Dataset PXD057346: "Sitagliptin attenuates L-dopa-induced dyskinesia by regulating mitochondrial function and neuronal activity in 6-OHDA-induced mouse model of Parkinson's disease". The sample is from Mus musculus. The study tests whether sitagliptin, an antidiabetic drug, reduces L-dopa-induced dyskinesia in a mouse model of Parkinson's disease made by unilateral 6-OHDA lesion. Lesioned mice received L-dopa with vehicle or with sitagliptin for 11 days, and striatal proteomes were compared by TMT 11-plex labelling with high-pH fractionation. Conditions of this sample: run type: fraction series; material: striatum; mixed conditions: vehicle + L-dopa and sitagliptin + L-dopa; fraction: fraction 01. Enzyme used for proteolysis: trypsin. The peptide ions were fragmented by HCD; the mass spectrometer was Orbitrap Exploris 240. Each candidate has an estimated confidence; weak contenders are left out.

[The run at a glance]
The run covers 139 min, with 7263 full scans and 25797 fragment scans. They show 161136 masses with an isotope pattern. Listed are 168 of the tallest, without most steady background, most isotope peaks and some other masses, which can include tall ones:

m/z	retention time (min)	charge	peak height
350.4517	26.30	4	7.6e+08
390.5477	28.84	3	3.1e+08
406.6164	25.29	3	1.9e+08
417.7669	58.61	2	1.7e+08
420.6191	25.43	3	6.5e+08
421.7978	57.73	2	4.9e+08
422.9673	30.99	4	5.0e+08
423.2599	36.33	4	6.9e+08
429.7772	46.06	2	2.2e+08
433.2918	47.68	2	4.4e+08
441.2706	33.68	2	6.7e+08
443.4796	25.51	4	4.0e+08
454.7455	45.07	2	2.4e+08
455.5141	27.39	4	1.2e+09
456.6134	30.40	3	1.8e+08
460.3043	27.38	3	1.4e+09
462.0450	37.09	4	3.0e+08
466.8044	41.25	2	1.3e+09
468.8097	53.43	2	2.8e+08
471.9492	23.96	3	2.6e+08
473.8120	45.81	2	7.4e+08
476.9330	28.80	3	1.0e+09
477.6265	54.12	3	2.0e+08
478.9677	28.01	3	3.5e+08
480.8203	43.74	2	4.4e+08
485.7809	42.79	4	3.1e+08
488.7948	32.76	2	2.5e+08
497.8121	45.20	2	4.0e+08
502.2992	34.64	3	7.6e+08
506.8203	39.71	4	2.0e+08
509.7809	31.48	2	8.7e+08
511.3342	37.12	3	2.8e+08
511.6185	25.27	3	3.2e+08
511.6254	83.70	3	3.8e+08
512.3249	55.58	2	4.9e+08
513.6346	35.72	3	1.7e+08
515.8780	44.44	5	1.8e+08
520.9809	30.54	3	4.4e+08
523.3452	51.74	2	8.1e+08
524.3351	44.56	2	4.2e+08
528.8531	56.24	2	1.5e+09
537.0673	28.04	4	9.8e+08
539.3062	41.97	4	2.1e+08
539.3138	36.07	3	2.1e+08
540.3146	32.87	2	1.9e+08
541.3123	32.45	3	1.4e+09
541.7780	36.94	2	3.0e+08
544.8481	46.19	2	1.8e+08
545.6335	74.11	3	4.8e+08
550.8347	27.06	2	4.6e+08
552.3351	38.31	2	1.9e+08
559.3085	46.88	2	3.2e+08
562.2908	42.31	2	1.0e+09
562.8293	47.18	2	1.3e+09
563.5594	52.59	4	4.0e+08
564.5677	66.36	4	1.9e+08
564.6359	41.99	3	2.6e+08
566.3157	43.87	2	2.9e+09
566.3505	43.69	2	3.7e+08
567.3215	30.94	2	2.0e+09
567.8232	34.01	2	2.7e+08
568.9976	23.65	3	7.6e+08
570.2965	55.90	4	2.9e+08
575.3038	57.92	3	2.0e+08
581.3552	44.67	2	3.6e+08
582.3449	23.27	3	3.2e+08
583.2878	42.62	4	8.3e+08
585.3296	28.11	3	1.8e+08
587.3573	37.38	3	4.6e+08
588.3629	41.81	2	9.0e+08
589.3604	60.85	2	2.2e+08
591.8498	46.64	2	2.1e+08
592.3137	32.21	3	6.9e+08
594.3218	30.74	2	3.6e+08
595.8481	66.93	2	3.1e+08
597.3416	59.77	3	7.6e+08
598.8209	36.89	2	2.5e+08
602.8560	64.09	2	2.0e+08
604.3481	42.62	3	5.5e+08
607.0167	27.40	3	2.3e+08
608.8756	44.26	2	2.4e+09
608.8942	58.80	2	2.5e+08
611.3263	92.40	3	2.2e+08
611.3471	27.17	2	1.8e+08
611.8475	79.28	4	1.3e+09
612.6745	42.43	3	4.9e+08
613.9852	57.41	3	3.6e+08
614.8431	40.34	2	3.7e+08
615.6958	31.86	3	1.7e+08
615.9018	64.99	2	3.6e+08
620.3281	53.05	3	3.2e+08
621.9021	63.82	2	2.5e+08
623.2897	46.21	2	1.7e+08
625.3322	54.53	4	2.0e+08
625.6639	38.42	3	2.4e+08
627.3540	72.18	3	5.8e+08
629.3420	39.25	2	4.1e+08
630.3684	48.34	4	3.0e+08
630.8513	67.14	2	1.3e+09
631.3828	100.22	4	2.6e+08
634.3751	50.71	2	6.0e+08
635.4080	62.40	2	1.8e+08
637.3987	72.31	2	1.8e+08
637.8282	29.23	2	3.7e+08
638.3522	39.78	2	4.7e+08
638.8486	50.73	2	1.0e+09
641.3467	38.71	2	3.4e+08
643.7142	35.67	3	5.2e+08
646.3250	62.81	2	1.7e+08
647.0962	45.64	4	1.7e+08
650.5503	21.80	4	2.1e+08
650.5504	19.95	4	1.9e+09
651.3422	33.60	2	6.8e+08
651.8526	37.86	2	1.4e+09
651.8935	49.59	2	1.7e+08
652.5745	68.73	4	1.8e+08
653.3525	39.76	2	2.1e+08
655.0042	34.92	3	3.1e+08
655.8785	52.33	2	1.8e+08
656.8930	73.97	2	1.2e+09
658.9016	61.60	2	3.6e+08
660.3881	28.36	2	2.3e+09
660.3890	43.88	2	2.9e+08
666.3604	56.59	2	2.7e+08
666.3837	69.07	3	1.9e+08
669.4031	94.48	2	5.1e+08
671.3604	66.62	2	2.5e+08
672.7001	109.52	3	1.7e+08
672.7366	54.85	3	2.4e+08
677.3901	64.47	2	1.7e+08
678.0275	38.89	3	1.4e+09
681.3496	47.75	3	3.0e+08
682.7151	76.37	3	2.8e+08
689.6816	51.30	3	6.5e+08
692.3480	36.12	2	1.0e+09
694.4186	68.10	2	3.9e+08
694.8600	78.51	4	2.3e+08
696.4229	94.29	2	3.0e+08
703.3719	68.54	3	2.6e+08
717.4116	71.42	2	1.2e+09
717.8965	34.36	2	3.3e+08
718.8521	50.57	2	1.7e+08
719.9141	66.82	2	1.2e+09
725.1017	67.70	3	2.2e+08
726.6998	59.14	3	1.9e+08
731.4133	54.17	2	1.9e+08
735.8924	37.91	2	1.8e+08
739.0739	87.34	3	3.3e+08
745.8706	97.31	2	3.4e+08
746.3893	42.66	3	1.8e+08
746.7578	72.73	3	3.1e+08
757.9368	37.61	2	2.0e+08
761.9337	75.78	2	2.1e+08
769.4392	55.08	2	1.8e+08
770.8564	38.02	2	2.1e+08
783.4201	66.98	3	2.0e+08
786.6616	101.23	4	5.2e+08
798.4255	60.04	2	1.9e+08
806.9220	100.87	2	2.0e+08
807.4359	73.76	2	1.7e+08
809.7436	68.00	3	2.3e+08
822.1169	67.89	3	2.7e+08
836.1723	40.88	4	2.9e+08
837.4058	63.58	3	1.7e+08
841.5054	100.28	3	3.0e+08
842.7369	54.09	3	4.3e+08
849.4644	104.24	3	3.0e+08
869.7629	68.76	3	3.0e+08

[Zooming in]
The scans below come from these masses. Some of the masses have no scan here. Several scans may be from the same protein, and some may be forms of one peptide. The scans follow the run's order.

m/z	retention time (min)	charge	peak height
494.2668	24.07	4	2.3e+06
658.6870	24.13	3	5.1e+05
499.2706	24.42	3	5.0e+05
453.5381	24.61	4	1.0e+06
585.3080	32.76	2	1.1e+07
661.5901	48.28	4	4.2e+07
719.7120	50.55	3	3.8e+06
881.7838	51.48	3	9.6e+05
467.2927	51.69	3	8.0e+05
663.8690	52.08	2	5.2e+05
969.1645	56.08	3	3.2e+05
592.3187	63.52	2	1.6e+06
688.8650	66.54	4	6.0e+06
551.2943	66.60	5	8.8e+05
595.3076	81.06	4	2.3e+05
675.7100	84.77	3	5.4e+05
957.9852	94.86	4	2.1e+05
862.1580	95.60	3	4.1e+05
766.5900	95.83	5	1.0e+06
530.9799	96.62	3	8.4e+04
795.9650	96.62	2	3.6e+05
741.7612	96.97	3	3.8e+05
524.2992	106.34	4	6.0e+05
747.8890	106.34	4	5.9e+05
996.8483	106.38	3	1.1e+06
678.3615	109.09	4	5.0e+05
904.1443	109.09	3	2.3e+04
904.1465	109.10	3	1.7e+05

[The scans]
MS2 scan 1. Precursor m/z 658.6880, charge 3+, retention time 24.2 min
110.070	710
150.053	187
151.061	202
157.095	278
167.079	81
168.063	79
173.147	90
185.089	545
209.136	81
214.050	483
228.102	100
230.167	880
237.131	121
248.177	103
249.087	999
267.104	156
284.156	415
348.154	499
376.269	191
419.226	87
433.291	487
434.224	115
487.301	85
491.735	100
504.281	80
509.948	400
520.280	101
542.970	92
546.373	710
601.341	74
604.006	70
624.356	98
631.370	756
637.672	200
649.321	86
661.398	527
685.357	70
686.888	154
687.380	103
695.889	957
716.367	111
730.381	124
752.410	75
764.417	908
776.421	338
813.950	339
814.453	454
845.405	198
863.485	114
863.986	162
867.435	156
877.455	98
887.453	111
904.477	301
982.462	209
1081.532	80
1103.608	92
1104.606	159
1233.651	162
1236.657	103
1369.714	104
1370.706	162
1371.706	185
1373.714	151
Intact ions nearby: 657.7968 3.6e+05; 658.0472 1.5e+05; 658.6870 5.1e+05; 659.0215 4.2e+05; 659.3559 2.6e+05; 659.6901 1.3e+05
Ranked matches:
1. TM(ox)VVHEK(tmt)QDDLGK(tmt) (very high)
Source protein: Superoxide dismutase [Cu-Zn] (Sod1, P08228)
Assignments:
immonium H	110.070
b2-CH4SO	185.089
internal VH-CO	209.136
intact tag	230.167
internal VH	237.131
b2	249.087
internal HE	267.104
b3-CH4SO	284.156
b3	348.154
y1	376.269
y2	433.291
internal EK(tmt)	487.301
b5-CH4SO	520.280
y10³⁺	542.970
y3	546.373
internal K(tmt)QD	601.341
internal HEK(tmt)	624.356
y7²⁺	631.370
b6-CH4SO	649.321
y4	661.398
y8-H2O²⁺	686.888
y8-NH3²⁺	687.380
y8²⁺	695.889
internal K(tmt)QDD	716.367
internal EK(tmt)QD	730.381
internal HEK(tmt)Q	752.410
y9²⁺	764.417
y5	776.421
y10²⁺	813.950
y10²⁺ iso1	814.453
y11²⁺	863.485
y11²⁺ iso1	863.986
y6-NH3	887.453
y6	904.477

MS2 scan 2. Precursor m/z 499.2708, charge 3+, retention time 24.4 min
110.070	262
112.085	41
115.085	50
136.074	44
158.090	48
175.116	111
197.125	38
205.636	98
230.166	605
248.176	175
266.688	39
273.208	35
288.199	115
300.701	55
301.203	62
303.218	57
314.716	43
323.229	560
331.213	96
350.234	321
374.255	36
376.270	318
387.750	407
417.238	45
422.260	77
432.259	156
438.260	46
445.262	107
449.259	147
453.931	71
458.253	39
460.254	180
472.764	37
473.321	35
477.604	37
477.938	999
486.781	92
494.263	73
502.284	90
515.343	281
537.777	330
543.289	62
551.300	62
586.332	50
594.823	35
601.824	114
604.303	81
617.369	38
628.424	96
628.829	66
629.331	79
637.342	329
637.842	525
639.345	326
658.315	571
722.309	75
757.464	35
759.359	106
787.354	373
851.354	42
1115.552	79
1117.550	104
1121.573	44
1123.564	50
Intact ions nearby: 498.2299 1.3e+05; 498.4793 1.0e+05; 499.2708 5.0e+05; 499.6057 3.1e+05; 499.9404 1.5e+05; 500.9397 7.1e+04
Ranked matches:
1. (tmt)-TEM(ox)DEIRK(tmt) (very high)
Source protein: ATP-binding cassette sub-family A member 2 (Abca2, P41234)
Assignments:
immonium R-NH3	112.085
intact tag	230.166
y2²⁺	266.688
a1	303.218
y3-NH3²⁺	314.716
y3²⁺	323.229
b1	331.213
y1	376.270
y4²⁺	387.750
a2	432.259
y5²⁺	445.262
b2	460.254
p-CH4SO³⁺	477.938
y2-NH3	515.343
b3-CH4SO	543.289
y3-NH3	628.424
b4-CH4SO	658.315
b4	722.309
y4-NH3	757.464
b5-CH4SO	787.354
b5	851.354

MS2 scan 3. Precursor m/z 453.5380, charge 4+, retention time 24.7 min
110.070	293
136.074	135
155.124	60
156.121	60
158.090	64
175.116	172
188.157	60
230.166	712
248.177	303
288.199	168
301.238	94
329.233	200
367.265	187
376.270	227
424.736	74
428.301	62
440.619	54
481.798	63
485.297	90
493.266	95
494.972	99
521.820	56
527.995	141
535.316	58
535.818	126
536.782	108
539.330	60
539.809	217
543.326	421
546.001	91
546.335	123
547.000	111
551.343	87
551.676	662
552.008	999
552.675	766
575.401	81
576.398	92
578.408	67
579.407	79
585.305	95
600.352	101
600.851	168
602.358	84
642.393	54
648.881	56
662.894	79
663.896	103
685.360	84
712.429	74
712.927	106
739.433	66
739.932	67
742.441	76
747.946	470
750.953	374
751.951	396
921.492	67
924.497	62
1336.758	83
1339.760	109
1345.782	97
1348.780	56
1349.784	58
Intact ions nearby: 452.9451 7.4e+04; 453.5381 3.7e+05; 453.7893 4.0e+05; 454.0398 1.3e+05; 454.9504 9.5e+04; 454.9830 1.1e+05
Ranked matches:
1. (tmt)-VYK(tmt)NDK(tmt)K(tmt) (high)
Source protein: ATP-binding cassette sub-family A member 2 (Abca2, P41234)
Assignments:
immonium Y	136.074
intact tag	230.166
a1	301.238
b1	329.233
y2²⁺	367.265
y1	376.270
y5³⁺	440.619
y4²⁺	481.798
y6³⁺	494.972
b5²⁺	539.809

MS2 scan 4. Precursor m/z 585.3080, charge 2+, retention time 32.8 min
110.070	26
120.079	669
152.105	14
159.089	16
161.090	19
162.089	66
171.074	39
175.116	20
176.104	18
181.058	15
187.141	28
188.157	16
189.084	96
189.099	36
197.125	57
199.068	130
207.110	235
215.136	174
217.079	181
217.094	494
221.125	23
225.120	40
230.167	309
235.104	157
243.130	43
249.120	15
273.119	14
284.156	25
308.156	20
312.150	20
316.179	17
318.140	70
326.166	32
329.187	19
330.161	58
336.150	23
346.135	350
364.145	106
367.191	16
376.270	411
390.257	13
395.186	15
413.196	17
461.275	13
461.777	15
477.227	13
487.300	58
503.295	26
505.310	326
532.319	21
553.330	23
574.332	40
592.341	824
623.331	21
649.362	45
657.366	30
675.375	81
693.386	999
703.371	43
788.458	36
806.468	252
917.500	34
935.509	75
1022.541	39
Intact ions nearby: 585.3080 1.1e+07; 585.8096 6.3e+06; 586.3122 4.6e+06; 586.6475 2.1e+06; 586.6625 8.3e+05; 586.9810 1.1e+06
Ranked matches:
1. FSELTSEK(tmt) (very high)
Source protein: T-complex protein 1 subunit epsilon (Cct5, P80316)
Assignments:
immonium F	120.079
internal TS-CO	161.090
internal TS-H2O	171.074
internal LT-CO	187.141
internal TS	189.084
internal LT-H2O	197.125
internal SE-H2O	199.068
a2	207.110
internal LT	215.136
internal SE	217.079
b2-H2O	217.094
internal EL-H2O	225.120
intact tag	230.167
b2	235.104
internal EL	243.130
internal SEL-H2O	312.150
internal SEL	330.161
a3	336.150
b3-H2O	346.135
b3	364.145
y1	376.270
b4	477.227
y2-H2O	487.300
y2	505.310
y3-H2O	574.332
y3	592.341
y4-H2O	675.375
y4	693.386
y5-H2O	788.458
y5	806.468
y6-H2O	917.500
y6	935.509
y7	1022.541

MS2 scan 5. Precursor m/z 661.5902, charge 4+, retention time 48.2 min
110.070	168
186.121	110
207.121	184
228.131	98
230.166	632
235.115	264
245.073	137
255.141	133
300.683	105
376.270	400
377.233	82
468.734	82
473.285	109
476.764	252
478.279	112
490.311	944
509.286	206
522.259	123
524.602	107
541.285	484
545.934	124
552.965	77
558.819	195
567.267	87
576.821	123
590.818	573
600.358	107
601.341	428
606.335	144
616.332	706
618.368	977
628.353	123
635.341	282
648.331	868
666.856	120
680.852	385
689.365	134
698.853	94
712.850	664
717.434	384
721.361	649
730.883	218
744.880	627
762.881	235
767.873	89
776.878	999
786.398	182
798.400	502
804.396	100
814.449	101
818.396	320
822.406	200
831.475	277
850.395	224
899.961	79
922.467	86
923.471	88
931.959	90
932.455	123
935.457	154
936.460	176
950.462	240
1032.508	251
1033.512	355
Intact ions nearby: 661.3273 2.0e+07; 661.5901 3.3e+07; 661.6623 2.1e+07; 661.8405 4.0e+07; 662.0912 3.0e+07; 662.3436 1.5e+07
Ranked matches:
1. (tmt)-M(ox)SMK(tmt)EVDEQM(ox)LNVQNK(tmt) (moderate)
2. (tmt)-MSM(ox)K(tmt)EVDEQM(ox)LNVQNK(tmt) (very low)
Positional isomers that this scan does not fully resolve.
Source protein: Tubulin beta-4B chain (Tubb4b, P68372) (or a close relative)
Assignments for the first candidate:
internal LN	228.131
intact tag	230.166
internal DE	245.073
y1	376.270
y2-NH3	473.285
b4²⁺	476.764
y2	490.311
b5²⁺	541.285
b6²⁺	590.818
y3-H2O	600.358
y3-NH3	601.341
y3	618.368
b7²⁺	648.331
b8²⁺	712.850
y4	717.434
b9-H2O²⁺	767.873
b9²⁺	776.878
y5-NH3	814.449
y5	831.475
b10²⁺	850.395

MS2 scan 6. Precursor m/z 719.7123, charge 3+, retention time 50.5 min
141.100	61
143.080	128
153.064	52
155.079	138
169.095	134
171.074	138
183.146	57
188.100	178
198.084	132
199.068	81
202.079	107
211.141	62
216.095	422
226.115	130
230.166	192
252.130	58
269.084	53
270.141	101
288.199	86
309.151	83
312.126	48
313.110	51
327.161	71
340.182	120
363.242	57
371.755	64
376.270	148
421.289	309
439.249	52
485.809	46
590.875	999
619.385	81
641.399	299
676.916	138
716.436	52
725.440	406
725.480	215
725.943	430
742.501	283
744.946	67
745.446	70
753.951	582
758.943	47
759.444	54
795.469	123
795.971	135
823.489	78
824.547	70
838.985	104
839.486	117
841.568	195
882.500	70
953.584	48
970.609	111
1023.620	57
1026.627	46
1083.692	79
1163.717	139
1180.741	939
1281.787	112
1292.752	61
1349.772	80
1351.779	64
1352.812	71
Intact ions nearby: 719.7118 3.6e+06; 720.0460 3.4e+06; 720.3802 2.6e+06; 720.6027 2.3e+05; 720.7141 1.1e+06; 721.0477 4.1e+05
Ranked matches:
1. NTNSSM(ox)GPATPLEVPLRK(tmt) (very high)
Source protein: Tudor and KH domain-containing protein (Tdrkh, Q80VL1)
Assignments:
internal PA-CO	141.100
internal GP	155.079
internal PA	169.095
internal PL-CO	183.146
a2	188.100
b2-H2O	198.084
b2-NH3	199.068
internal NS	202.079
internal PL	211.141
b2	216.095
internal GPA	226.115
intact tag	230.166
internal PAT-H2O	252.130
internal PAT	270.141
b3-H2O	312.126
b3-NH3	313.110
internal GPAT	327.161
internal PLE	340.182
y4-NH3²⁺	363.242
y4²⁺	371.755
y1	376.270
y5²⁺	421.289
internal PLEV	439.249
y6²⁺	485.809
y8²⁺	590.875
y9²⁺	641.399
y10²⁺	676.916
y11-H2O²⁺	716.436
y11²⁺	725.440
y4-NH3	725.480
y11²⁺ iso1	725.943
y4	742.501
y12-H2O²⁺	744.946
y12-H2O²⁺ iso1	745.446
y12²⁺	753.951
y5-NH3	824.547
y5	841.568
y6-NH3	953.584
y6	970.609
y7	1083.692
y8-NH3	1163.717
y8	1180.741
y9	1281.787

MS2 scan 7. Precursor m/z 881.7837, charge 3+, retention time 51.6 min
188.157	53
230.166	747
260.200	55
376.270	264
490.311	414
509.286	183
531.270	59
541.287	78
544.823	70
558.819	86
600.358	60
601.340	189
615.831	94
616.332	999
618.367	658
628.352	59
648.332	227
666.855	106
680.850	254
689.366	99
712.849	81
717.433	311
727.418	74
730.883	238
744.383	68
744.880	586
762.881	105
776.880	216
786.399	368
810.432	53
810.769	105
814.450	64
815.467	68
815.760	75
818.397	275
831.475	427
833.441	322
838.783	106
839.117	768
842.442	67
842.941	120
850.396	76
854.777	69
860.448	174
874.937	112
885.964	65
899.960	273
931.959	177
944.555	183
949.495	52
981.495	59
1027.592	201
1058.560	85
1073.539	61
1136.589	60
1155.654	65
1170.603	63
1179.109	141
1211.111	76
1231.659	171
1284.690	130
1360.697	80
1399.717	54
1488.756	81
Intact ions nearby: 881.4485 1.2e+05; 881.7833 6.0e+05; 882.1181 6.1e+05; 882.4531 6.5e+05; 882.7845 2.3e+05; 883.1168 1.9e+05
Ranked matches:
1. (tmt)-M(ox)SMK(tmt)EVDEQM(ox)LNVQNK(tmt) (moderate)
2. (tmt)-MSM(ox)K(tmt)EVDEQM(ox)LNVQNK(tmt) (very low)
Positional isomers that this scan does not fully resolve.
Source protein: Tubulin beta-4B chain (Tubb4b, P68372) (or a close relative)
Assignments for the first candidate:
intact tag	230.166
y1	376.270
y2	490.311
b3-CH4SO	531.270
b5²⁺	541.287
y3-H2O	600.358
y3-NH3	601.340
y3	618.367
b7²⁺	648.332
b8²⁺	712.849
y4	717.433
b9²⁺	776.880
y5-NH3	814.450
y5	831.475
b10²⁺	850.396
p-CH4SO³⁺	860.448
y6	944.555
y7-CH4SO	1027.592
y8-CH4SO	1155.654
b7-CH4SO	1231.659
y9-CH4SO	1284.690
b8-CH4SO	1360.697
y10-CH4SO	1399.717
b9-CH4SO	1488.756

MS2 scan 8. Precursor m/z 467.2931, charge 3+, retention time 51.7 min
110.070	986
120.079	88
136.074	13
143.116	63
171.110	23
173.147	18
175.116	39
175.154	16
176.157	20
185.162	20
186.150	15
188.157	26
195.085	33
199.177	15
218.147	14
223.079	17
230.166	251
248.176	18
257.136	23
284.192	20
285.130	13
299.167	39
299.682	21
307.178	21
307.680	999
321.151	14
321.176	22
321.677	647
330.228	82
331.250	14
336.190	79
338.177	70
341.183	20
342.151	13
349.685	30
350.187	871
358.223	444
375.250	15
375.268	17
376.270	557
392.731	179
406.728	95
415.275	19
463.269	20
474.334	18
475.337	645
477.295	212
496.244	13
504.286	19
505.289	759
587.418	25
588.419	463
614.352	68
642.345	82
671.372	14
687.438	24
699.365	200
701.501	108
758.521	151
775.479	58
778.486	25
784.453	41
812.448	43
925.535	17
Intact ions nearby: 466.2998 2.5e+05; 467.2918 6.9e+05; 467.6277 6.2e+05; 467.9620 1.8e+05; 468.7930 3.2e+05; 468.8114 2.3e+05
Ranked matches:
1. (tmt)-QFHGLLVK(tmt) (very high)
Source protein: ATP-binding cassette sub-family A member 2 (Abca2, P41234)
Assignments:
immonium H	110.070
immonium F	120.079
internal GL-CO	143.116
internal GL	171.110
internal HG	195.085
intact tag	230.166
internal FH-CO	257.136
internal GLL	284.192
internal FH	285.130
b3²⁺	321.677
a1	330.228
b4-H2O²⁺	341.183
internal FHG	342.151
b4²⁺	350.187
b1	358.223
y1	376.270
b5²⁺	406.728
b6²⁺	463.269
y2	475.337
a2	477.295
b7-NH3²⁺	504.286
b2	505.289
y3	588.419
a3	614.352
b3	642.345
a4	671.372
b4	699.365
y4	701.501
y5	758.521
a5	784.453
b5	812.448
b6	925.535

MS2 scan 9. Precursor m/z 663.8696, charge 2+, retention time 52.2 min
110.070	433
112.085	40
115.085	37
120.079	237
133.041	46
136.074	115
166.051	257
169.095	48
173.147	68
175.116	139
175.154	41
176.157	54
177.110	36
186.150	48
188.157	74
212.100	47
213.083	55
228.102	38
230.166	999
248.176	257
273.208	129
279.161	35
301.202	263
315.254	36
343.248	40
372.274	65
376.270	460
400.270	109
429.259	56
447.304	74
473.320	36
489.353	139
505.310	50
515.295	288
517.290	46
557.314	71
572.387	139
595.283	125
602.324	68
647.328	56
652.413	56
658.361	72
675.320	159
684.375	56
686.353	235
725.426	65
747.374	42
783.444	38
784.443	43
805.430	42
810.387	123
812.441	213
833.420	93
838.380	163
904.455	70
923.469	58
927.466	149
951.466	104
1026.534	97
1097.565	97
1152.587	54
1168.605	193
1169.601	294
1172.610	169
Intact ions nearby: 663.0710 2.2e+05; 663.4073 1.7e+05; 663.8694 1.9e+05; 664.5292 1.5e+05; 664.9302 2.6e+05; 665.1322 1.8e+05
Ranked matches:
1. (tmt)-AVDC(cam)YLK(tmt) (very high)
Source protein: Intraflagellar transport protein 172 homolog (Ift172, Q6VH22)
Assignments:
immonium C(cam)	133.041
immonium Y	136.074
intact tag	230.166
a1	273.208
b1	301.202
a2	372.274
y1	376.270
b2	400.270
y2	489.353
b3	515.295
a4	647.328
y3	652.413
b4	675.320
a5	810.387
y4	812.441
b5	838.380
a6	923.469
y5	927.466
b6	951.466
y6	1026.534

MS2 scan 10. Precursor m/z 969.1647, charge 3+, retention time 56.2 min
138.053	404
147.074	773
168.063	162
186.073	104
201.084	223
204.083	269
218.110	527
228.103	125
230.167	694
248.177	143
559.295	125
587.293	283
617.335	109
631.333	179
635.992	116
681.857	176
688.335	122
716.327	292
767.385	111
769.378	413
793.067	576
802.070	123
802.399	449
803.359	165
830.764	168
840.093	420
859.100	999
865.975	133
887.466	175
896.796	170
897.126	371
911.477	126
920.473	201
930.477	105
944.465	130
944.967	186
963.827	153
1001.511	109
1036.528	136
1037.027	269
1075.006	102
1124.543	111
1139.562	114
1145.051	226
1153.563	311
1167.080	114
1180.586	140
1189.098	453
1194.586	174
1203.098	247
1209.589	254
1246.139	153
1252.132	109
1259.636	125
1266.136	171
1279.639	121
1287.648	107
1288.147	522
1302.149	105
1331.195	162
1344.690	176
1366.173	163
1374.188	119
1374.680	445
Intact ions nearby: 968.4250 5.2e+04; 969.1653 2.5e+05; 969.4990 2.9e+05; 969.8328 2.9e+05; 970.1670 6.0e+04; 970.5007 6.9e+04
Ranked matches:
1. (tmt)-GGNEESTK(tmt)TGNAGSRLAC(cam)GVIGIAQ (very high)
Source protein: Superoxide dismutase [Cu-Zn] (Sod1, P08228)
Assignments:
y1	147.074
y2-NH3	201.084
y2	218.110
intact tag	230.167
a4	559.295
b4	587.293
b8²⁺	631.333
b9²⁺	681.857
a5	688.335
b5	716.327
b11²⁺	767.385
b6	803.359
b15-NH3²⁺	944.465
b15-NH3²⁺ iso1	944.967
b17-NH3²⁺	1036.528
b17-NH3²⁺ iso1	1037.027
b19-NH3²⁺	1145.051
b19²⁺	1153.563
b20-NH3²⁺	1194.586
b20²⁺	1203.098
b21²⁺	1259.636
b22-NH3²⁺	1279.639
b22²⁺	1288.147
b23²⁺	1344.690

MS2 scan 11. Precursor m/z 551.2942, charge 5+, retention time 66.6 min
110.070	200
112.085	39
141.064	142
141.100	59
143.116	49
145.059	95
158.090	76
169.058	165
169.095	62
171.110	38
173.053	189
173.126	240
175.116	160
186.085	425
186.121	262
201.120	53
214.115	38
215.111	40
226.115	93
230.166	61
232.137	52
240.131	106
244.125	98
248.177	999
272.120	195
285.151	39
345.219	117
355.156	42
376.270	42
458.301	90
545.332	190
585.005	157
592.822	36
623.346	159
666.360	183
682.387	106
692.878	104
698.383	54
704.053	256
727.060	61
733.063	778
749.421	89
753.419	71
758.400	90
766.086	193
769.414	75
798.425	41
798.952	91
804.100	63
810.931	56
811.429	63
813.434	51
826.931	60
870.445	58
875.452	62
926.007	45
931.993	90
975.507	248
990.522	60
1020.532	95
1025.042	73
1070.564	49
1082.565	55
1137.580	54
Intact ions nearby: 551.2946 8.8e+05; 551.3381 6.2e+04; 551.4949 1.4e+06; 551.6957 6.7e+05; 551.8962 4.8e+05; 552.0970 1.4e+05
Ranked matches:
1. (tmt)-DGVANVSIEDRVISLSGEHSIIGR (high)
Source protein: Superoxide dismutase [Cu-Zn] (Sod1, P08228)
Assignments:
immonium H	110.070
immonium R-NH3	112.085
y1-NH3	158.090
y1	175.116
y2-NH3	215.111
intact tag	230.166
y2	232.137
internal VAN	285.151
y3	345.219
y4	458.301
y5	545.332
y6	682.387
y14-H2O²⁺	753.419
y15-H2O²⁺	810.931
y7	811.429
y16-H2O²⁺	875.452
y17-H2O²⁺	931.993
y18-H2O²⁺	975.507
y19-H2O²⁺	1025.042
y20-NH3²⁺	1082.565
y11-H2O	1137.580

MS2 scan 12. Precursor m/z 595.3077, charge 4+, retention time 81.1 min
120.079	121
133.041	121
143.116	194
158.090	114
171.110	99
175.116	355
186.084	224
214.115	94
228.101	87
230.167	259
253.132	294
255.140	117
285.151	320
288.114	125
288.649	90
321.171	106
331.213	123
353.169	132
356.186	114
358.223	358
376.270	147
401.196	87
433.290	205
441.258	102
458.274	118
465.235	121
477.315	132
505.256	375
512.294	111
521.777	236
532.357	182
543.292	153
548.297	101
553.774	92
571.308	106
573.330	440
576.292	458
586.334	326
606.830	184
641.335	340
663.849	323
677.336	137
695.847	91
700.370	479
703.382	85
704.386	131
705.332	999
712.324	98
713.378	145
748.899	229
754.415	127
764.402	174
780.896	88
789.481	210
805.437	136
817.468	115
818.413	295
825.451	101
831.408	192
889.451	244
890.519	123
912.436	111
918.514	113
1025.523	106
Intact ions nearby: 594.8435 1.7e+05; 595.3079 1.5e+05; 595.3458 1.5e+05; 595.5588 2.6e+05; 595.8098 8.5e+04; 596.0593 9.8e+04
Ranked matches:
1. (tmt)-QM(ox)AEIAVNAVLTVADM(ox)ERR (very high)
Source protein: T-complex protein 1 subunit epsilon (Cct5, P80316)
Assignments:
y1-NH3	158.090
y1	175.116
intact tag	230.167
internal AVN	285.151
y2	331.213
internal AVNA	356.186
b1	358.223
b2-CH4SO	441.258
b2	505.256
b3-CH4SO	512.294
y9-CH4SO²⁺	521.777
y4-CH4SO	543.292
a3	548.297
y9²⁺	553.774
b3	576.292
b4-CH4SO	641.335
y12-CH4SO²⁺	663.849
a4	677.336
y12²⁺	695.847
b4	705.332
y14-CH4SO²⁺	748.899
b5-CH4SO	754.415
y14²⁺	780.896
b5	818.413
b6-CH4SO	825.451
b6	889.451

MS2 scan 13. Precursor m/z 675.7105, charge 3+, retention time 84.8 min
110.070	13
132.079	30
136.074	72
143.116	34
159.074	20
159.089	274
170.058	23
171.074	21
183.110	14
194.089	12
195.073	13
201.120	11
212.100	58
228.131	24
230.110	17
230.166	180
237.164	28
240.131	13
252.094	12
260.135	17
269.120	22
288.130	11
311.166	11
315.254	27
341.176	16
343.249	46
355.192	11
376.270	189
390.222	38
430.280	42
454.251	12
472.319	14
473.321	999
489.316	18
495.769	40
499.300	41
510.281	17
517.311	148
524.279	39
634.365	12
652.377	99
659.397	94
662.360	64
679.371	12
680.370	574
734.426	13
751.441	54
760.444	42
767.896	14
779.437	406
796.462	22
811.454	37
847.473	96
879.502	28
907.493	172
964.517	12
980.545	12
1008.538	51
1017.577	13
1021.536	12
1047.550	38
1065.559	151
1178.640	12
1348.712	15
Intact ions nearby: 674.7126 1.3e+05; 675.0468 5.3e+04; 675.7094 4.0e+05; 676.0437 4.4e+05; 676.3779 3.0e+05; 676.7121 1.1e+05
Ranked matches:
1. (tmt)-ISSYVQTGISTWPK(tmt) (very high)
Source protein: Tudor and KH domain-containing protein (Tdrkh, Q80VL1)
Assignments:
immonium Y	136.074
internal TG	159.074
immonium W	159.089
internal IS-H2O	183.110
internal IS	201.120
internal QT-H2O	212.100
internal VQ	228.131
internal QT	230.110
intact tag	230.166
y2²⁺	237.164
internal TW-CO	260.135
internal TW	288.130
a1	315.254
b1	343.249
y1	376.270
b2	430.280
y2	473.321
a3	489.316
b3-H2O	499.300
b3	517.311
a4	652.377
y3	659.397
b4-H2O	662.360
b4	680.370
a5	751.441
y4	760.444
b5	779.437
y5	847.473
a6	879.502
b6	907.493
a7	980.545
b7	1008.538
y7	1017.577
b8-H2O	1047.550
b8	1065.559
b9	1178.640
b11-H2O	1348.712

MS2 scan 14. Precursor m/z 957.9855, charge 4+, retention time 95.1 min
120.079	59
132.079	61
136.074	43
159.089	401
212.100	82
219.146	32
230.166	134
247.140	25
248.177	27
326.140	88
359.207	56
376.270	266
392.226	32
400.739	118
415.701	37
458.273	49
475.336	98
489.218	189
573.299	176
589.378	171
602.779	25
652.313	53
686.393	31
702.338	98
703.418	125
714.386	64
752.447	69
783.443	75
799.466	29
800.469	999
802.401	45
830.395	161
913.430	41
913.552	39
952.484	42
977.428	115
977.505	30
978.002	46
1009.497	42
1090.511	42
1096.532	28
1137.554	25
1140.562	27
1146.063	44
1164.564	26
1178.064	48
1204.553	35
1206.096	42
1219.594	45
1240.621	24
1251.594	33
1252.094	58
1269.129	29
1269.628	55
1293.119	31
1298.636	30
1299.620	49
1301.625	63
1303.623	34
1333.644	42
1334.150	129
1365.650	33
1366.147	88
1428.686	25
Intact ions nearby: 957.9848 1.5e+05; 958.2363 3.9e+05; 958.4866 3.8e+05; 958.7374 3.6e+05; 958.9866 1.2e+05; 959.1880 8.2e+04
Ranked matches:
1. (tmt)-EVDEQM(ox)LNVQN(deam)K(tmt)NSSYFVEWIPNNVK(tmt) (moderate)
2. (tmt)-EVDEQM(ox)LNVQNK(tmt)N(deam)SSYFVEWIPNNVK(tmt) (very low)
3. (tmt)-EVDEQM(ox)LNVQ(deam)NK(tmt)NSSYFVEWIPNNVK(tmt) (very low)
Positional isomers that this scan does not fully resolve.
Source protein: Tubulin beta-4B chain (Tubb4b, P68372) (or a close relative)
Assignments for the first candidate:
immonium F	120.079
immonium Y	136.074
immonium W	159.089
internal PN	212.100
internal FV-CO	219.146
intact tag	230.166
internal FV	247.140
internal PNN	326.140
b1	359.207
y1	376.270
y5-NH3²⁺	392.226
y5²⁺	400.739
b2	458.273
y2	475.336
b3	573.299
y3	589.378
y4-NH3	686.393
b4	702.338
y4	703.418
y5-NH3	783.443
y5	800.469
a5	802.401
b5	830.395
b6-CH4SO	913.430
y6	913.552
b12²⁺	952.484
b6	977.428
b13²⁺	1009.497
b7	1090.511
b15²⁺	1096.532
b8-CH4SO	1140.562
b16²⁺	1178.064
b8	1204.553
b17²⁺	1251.594
b17²⁺ iso1	1252.094
b9	1303.623
b19²⁺	1365.650
b19²⁺ iso1	1366.147

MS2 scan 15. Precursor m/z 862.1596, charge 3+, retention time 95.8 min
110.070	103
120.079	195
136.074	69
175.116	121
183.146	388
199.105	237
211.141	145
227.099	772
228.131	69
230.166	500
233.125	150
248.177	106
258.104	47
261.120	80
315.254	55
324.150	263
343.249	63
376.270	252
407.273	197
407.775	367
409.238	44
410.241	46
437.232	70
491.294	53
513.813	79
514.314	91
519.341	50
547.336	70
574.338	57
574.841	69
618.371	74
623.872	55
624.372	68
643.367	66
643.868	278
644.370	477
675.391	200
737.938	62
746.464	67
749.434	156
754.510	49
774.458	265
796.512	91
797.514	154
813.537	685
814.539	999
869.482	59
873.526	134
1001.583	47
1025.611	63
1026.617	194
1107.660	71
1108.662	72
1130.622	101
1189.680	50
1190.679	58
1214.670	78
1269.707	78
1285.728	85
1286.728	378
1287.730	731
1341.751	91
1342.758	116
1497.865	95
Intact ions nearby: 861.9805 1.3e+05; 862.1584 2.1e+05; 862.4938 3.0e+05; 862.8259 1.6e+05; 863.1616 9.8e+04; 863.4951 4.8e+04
Ranked matches:
1. (tmt)-LGFAGVVQEISFGTTK(tmt)DK(tmt) (high)
Source protein: T-complex protein 1 subunit epsilon (Cct5, P80316)
Assignments:
immonium F	120.079
intact tag	230.166
a1	315.254
b1	343.249
y1	376.270
y2	491.294
a3	519.341
b3	547.336
b4	618.371
b5	675.391
a6	746.464
b6	774.458
b7	873.526
b8	1001.583
y6	1107.660
y6 iso1	1108.662
b9	1130.622
y8	1341.751
y8 iso1	1342.758

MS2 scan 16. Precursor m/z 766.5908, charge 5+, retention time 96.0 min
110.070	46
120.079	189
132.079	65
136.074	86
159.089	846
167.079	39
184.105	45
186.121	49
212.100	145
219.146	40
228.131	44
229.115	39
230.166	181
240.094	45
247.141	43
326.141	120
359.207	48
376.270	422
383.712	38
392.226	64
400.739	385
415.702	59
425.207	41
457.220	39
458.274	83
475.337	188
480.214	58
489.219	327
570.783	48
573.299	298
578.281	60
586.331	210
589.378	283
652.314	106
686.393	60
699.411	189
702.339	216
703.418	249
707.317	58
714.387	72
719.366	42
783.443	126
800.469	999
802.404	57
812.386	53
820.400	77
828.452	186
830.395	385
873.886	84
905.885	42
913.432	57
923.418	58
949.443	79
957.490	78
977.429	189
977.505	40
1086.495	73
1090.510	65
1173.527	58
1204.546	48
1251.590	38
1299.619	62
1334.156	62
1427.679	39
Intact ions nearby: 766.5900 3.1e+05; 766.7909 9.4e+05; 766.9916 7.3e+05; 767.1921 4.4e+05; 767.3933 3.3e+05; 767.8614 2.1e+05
Ranked matches:
1. (tmt)-EVDEQM(ox)LNVQN(deam)K(tmt)NSSYFVEWIPNNVK(tmt) (low)
2. (tmt)-EVDEQM(ox)LNVQNK(tmt)N(deam)SSYFVEWIPNNVK(tmt) (low)
3. (tmt)-EVDEQM(ox)LNVQ(deam)NK(tmt)NSSYFVEWIPNNVK(tmt) (very low)
Positional isomers that this scan does not fully resolve.
Source protein: Tubulin beta-4B chain (Tubb4b, P68372) (or a close relative)
Assignments for the first candidate:
immonium F	120.079
immonium Y	136.074
immonium W	159.089
internal PN-CO	184.105
internal PN	212.100
internal FV-CO	219.146
internal LN	228.131
internal VE	229.115
intact tag	230.166
internal FV	247.141
internal PNN	326.141
b1	359.207
y1	376.270
y5-NH3²⁺	392.226
y5²⁺	400.739
internal PNNV	425.207
b2	458.274
y2	475.337
b3	573.299
y3	589.378
y4-NH3	686.393
b4	702.339
y4	703.418
y5-NH3	783.443
y5	800.469
a5	802.404
b5-H2O	812.386
b5	830.395
b6-CH4SO	913.432
b6	977.429
b7	1090.510
b8	1204.546
b17²⁺	1251.590

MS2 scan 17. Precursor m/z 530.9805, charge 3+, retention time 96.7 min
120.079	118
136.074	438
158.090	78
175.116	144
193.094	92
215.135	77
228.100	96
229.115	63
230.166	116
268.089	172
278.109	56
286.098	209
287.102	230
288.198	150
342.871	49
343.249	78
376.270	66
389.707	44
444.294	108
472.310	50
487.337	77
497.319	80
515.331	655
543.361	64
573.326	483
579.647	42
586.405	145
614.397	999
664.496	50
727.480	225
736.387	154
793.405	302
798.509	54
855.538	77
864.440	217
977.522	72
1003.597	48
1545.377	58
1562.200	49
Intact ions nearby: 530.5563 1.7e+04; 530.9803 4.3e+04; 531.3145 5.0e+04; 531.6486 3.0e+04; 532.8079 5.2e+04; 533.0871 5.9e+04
Ranked matches:
1. (tmt)-LTAVLAGYGVELR (very high)
Source protein: Receptor-type tyrosine-protein phosphatase-like N (Ptprn, Q60673)
Assignments:
immonium Y	136.074
y1-NH3	158.090
y1	175.116
internal VE	229.115
intact tag	230.166
internal GYG	278.109
y2	288.198
b1	343.249
b2	444.294
a3	487.337
b3-H2O	497.319
b3	515.331
y5	573.326
a4	586.405
b4	614.397
b5	727.480
y6	736.387
y7	793.405
b6	798.509
b7	855.538
y8	864.440
y9	977.522

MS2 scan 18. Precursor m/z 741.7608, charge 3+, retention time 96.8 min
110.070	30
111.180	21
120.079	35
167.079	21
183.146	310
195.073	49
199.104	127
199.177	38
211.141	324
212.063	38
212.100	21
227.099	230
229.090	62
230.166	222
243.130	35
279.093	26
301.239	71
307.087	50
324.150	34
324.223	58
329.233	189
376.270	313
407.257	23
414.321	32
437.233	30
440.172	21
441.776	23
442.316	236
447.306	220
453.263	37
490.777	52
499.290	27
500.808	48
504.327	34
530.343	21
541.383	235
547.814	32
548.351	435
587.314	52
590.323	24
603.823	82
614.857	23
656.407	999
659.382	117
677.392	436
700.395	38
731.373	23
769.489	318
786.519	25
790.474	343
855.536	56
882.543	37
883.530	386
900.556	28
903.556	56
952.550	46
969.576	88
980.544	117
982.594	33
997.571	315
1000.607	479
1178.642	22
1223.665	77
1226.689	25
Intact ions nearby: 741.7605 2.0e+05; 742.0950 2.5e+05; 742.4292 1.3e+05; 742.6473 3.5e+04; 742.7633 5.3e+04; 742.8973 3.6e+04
Ranked matches:
1. (tmt)-VLVDINNPEPLIQ(deam)TAK(tmt) (very high)
Source protein: T-complex protein 1 subunit epsilon (Cct5, P80316)
Assignments:
internal PL-CO	183.146
internal PE-CO	199.104
internal PL	211.141
internal NP	212.100
internal PE	227.099
internal NN	229.090
intact tag	230.166
internal IQ(deam)	243.130
a1	301.239
internal PEP	324.150
internal PLI	324.223
b1	329.233
y1	376.270
a2	414.321
internal PEPL	437.233
b2	442.316
y2	447.306
internal EPLI	453.263
y7²⁺	500.808
y3-H2O	530.343
b3	541.383
y3	548.351
b4	656.407
y4-H2O	659.382
y4	677.392
b5	769.489
y5	790.474
a6	855.536
b6	883.530
y6	903.556
a7	969.576
b7-NH3	980.544
y7-H2O	982.594
b7	997.571
y7	1000.607
b9	1223.665
y9	1226.689

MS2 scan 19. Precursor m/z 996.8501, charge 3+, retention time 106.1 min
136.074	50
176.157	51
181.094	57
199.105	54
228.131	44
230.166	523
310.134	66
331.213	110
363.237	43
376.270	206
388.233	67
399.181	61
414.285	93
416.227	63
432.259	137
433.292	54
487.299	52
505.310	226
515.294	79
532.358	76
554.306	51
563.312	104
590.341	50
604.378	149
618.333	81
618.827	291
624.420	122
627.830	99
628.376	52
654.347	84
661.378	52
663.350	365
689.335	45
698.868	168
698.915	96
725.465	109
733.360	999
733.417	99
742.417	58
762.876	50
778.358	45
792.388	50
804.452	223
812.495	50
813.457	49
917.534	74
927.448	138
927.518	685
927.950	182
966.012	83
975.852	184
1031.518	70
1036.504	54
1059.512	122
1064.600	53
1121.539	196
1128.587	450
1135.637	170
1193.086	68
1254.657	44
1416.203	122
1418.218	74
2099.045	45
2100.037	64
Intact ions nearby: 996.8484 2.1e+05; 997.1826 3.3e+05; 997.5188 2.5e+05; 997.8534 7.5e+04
Ranked matches:
1. (tmt)-TTWDPTQPPRDLTDAFLAEVEK(tmt) (very high)
Source protein: Cytochrome P450 (Cyp2d22, Q9JKY7)
Assignments:
internal PT-H2O	181.094
internal PT	199.105
intact tag	230.166
b1	331.213
y1	376.270
b2	432.259
y2-H2O	487.299
y2	505.310
a3	590.341
y3	604.378
b3	618.333
b4	733.360
y4	733.417
b11²⁺	762.876
y5	804.452
y6	917.534
b14²⁺	927.448
b14²⁺ iso1	927.950
a7	1031.518
b16²⁺	1036.504
b7	1059.512
y7	1064.600
y18²⁺	1128.587
y8	1135.637
b19²⁺	1193.086

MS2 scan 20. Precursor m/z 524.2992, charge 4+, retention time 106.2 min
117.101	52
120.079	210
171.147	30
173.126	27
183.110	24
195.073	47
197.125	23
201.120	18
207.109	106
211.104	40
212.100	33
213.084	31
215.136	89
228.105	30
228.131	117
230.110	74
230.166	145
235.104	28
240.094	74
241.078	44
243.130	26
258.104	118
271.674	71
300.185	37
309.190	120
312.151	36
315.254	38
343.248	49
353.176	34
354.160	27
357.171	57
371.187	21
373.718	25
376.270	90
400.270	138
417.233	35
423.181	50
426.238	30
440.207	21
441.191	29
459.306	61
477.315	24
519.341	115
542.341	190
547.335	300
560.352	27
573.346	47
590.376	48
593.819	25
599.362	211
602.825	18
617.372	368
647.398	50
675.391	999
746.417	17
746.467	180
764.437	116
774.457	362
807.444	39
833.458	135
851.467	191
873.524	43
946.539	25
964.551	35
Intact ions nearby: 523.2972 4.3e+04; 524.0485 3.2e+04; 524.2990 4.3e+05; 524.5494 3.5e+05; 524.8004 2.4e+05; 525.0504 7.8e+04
Ranked matches:
1. (tmt)-LGFAGVVQEISFGT(-h2o)TK(tmt) (low)
2. (tmt)-LGFAGVVQEISFGTT(-h2o)K(tmt) (low)
Positional isomers that this scan does not fully resolve.
Source protein: T-complex protein 1 subunit epsilon (Cct5, P80316)
Assignments for the first candidate:
immonium F	120.079
internal IS-CO	173.126
internal IS-H2O	183.110
internal IS	201.120
internal SF-CO	207.109
internal EI-CO	215.136
internal VQ	228.131
internal QE-CO	230.110
intact tag	230.166
internal SF	235.104
internal QE-H2O	240.094
internal EI	243.130
internal QE	258.104
y3-H2O²⁺	271.674
y4-H2O²⁺	300.185
y4²⁺	309.190
a1	315.254
b1	343.248
internal QEI-H2O	353.176
internal VQE	357.171
internal QEI	371.187
y5-H2O²⁺	373.718
y1	376.270
b2	400.270
y6-H2O²⁺	417.233
y6²⁺	426.238
y2-H2O	459.306
y2	477.315
a3	519.341
y3-H2O	542.341
b3	547.335
y3	560.352
y4-H2O	599.362
y4	617.372
a5	647.398
b5	675.391
a6	746.467
y5	764.437
b6	774.457
y6-H2O	833.458
y6	851.467
b7	873.524
y7-H2O	946.539
y7	964.551

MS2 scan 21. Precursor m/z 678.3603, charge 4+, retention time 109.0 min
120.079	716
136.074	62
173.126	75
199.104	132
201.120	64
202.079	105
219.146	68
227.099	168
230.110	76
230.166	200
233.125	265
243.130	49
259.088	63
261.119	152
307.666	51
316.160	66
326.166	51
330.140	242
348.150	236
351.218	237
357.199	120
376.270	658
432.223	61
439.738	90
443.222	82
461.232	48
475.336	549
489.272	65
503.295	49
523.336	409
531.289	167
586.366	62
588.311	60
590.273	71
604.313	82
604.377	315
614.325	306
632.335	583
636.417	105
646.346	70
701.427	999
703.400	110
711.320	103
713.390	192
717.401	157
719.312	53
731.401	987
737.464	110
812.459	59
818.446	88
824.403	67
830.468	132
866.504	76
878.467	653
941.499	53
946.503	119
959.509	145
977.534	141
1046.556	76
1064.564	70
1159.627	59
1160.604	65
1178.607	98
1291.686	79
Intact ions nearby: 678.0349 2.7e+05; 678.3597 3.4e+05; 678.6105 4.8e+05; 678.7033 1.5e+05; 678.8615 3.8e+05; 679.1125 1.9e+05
Ranked matches:
1. (tmt)-DSVTVFVSNLPYSIEEPEVK(tmt) (very high)
Source protein: Spliceosome associated factor 3, U4/U6 recycling protein (Sart3, Q9JLI8)
Assignments:
immonium F	120.079
immonium Y	136.074
internal VT-CO	173.126
internal EP-CO	199.104
internal VT	201.120
internal SN	202.079
internal EP	227.099
intact tag	230.166
internal PY-CO	233.125
internal IE	243.130
internal EE	259.088
internal PY	261.119
internal PEV	326.166
internal PYS-H2O	330.140
internal PYS	348.150
y4²⁺	351.218
y1	376.270
b2	432.223
internal LPYS	461.232
y2	475.336
a3	503.295
b3	531.289
y3-H2O	586.366
internal PYSIE	590.273
y3	604.377
b4-H2O	614.325
b4	632.335
y4	701.427
b5-H2O	713.390
internal PYSIEE	719.312
b5	731.401
y5-H2O	812.459
y5	830.468
b6	878.467
y6-H2O	941.499
y6	959.509
b7	977.534
b8-H2O	1046.556
b8	1064.564
y8	1159.627
b9-H2O	1160.604
b9	1178.607
b10	1291.686

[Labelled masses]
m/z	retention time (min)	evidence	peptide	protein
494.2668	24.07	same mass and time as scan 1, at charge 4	TM(ox)VVHEK(tmt)QDDLGK(tmt)	Sod1
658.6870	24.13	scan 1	TM(ox)VVHEK(tmt)QDDLGK(tmt)	Sod1
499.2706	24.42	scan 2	(tmt)-TEM(ox)DEIRK(tmt)	Abca2
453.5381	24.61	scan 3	(tmt)-VYK(tmt)NDK(tmt)K(tmt)	Abca2
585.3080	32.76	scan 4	FSELTSEK(tmt)	Cct5
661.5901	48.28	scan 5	(tmt)-M(ox)SMK(tmt)EVDEQM(ox)LNVQNK(tmt) (site uncertain)	Tubb4b (or a close relative)
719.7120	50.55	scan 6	NTNSSM(ox)GPATPLEVPLRK(tmt)	Tdrkh
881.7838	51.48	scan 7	(tmt)-M(ox)SMK(tmt)EVDEQM(ox)LNVQNK(tmt) (site uncertain)	Tubb4b (or a close relative)
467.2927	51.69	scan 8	(tmt)-QFHGLLVK(tmt)	Abca2
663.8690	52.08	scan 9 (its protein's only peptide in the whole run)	(tmt)-AVDC(cam)YLK(tmt)	Ift172 (rests on one peptide)
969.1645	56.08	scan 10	(tmt)-GGNEESTK(tmt)TGNAGSRLAC(cam)GVIGIAQ	Sod1
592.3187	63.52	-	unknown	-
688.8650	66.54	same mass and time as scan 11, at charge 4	(tmt)-DGVANVSIEDRVISLSGEHSIIGR	Sod1
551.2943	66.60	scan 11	(tmt)-DGVANVSIEDRVISLSGEHSIIGR	Sod1
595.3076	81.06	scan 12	(tmt)-QM(ox)AEIAVNAVLTVADM(ox)ERR	Cct5
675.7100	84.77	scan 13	(tmt)-ISSYVQTGISTWPK(tmt)	Tdrkh
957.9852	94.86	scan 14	(tmt)-EVDEQM(ox)LNVQN(deam)K(tmt)NSSYFVEWIPNNVK(tmt) (site uncertain)	Tubb4b (or a close relative)
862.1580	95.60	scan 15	(tmt)-LGFAGVVQEISFGTTK(tmt)DK(tmt)	Cct5
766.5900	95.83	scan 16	(tmt)-EVDEQM(ox)LNVQN(deam)K(tmt)NSSYFVEWIPNNVK(tmt) (site uncertain)	Tubb4b (or a close relative)
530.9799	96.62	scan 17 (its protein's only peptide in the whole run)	(tmt)-LTAVLAGYGVELR	Ptprn (rests on one peptide)
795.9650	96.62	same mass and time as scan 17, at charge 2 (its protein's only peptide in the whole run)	(tmt)-LTAVLAGYGVELR	Ptprn (rests on one peptide)
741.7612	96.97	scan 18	(tmt)-VLVDINNPEPLIQ(deam)TAK(tmt)	Cct5
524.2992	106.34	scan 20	(tmt)-LGFAGVVQEISFGT(-h2o)TK(tmt) (site uncertain)	Cct5
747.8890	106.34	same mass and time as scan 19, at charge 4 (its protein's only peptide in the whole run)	(tmt)-TTWDPTQPPRDLTDAFLAEVEK(tmt)	Cyp2d22 (rests on one peptide)
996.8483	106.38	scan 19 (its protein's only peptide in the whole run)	(tmt)-TTWDPTQPPRDLTDAFLAEVEK(tmt)	Cyp2d22 (rests on one peptide)
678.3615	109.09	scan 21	(tmt)-DSVTVFVSNLPYSIEEPEVK(tmt)	Sart3
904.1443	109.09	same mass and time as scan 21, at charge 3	(tmt)-DSVTVFVSNLPYSIEEPEVK(tmt)	Sart3
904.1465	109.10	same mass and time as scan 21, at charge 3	(tmt)-DSVTVFVSNLPYSIEEPEVK(tmt)	Sart3

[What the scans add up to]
- Scans 1, 10 and 11: 3 peptides of Superoxide dismutase [Cu-Zn] (Sod1, P08228). These scans cover residues 93-154 of its 154 residues.
- Scans 2, 3 and 8: 3 peptides of ATP-binding cassette sub-family A member 2 (Abca2, P41234). These scans cover residues 998-1004, 1057-1064 and 1438-1445 of its 2434 residues.
- Scans 4, 12, 15, 18 and 20: 5 peptides of T-complex protein 1 subunit epsilon (Cct5, P80316). These scans cover residues 155-170, 184-202 and 345-370 of its 541 residues.
- Scans 5, 7, 14 and 16: 2 peptides of Tubulin beta-4B chain (Tubb4b, P68372). These scans cover residues 321-350 of its 445 residues. Each could also come from a close relative.
- Scans 6 and 13: 2 peptides of Tudor and KH domain-containing protein (Tdrkh, Q80VL1). These scans cover residues 239-256 and 455-468 of its 560 residues.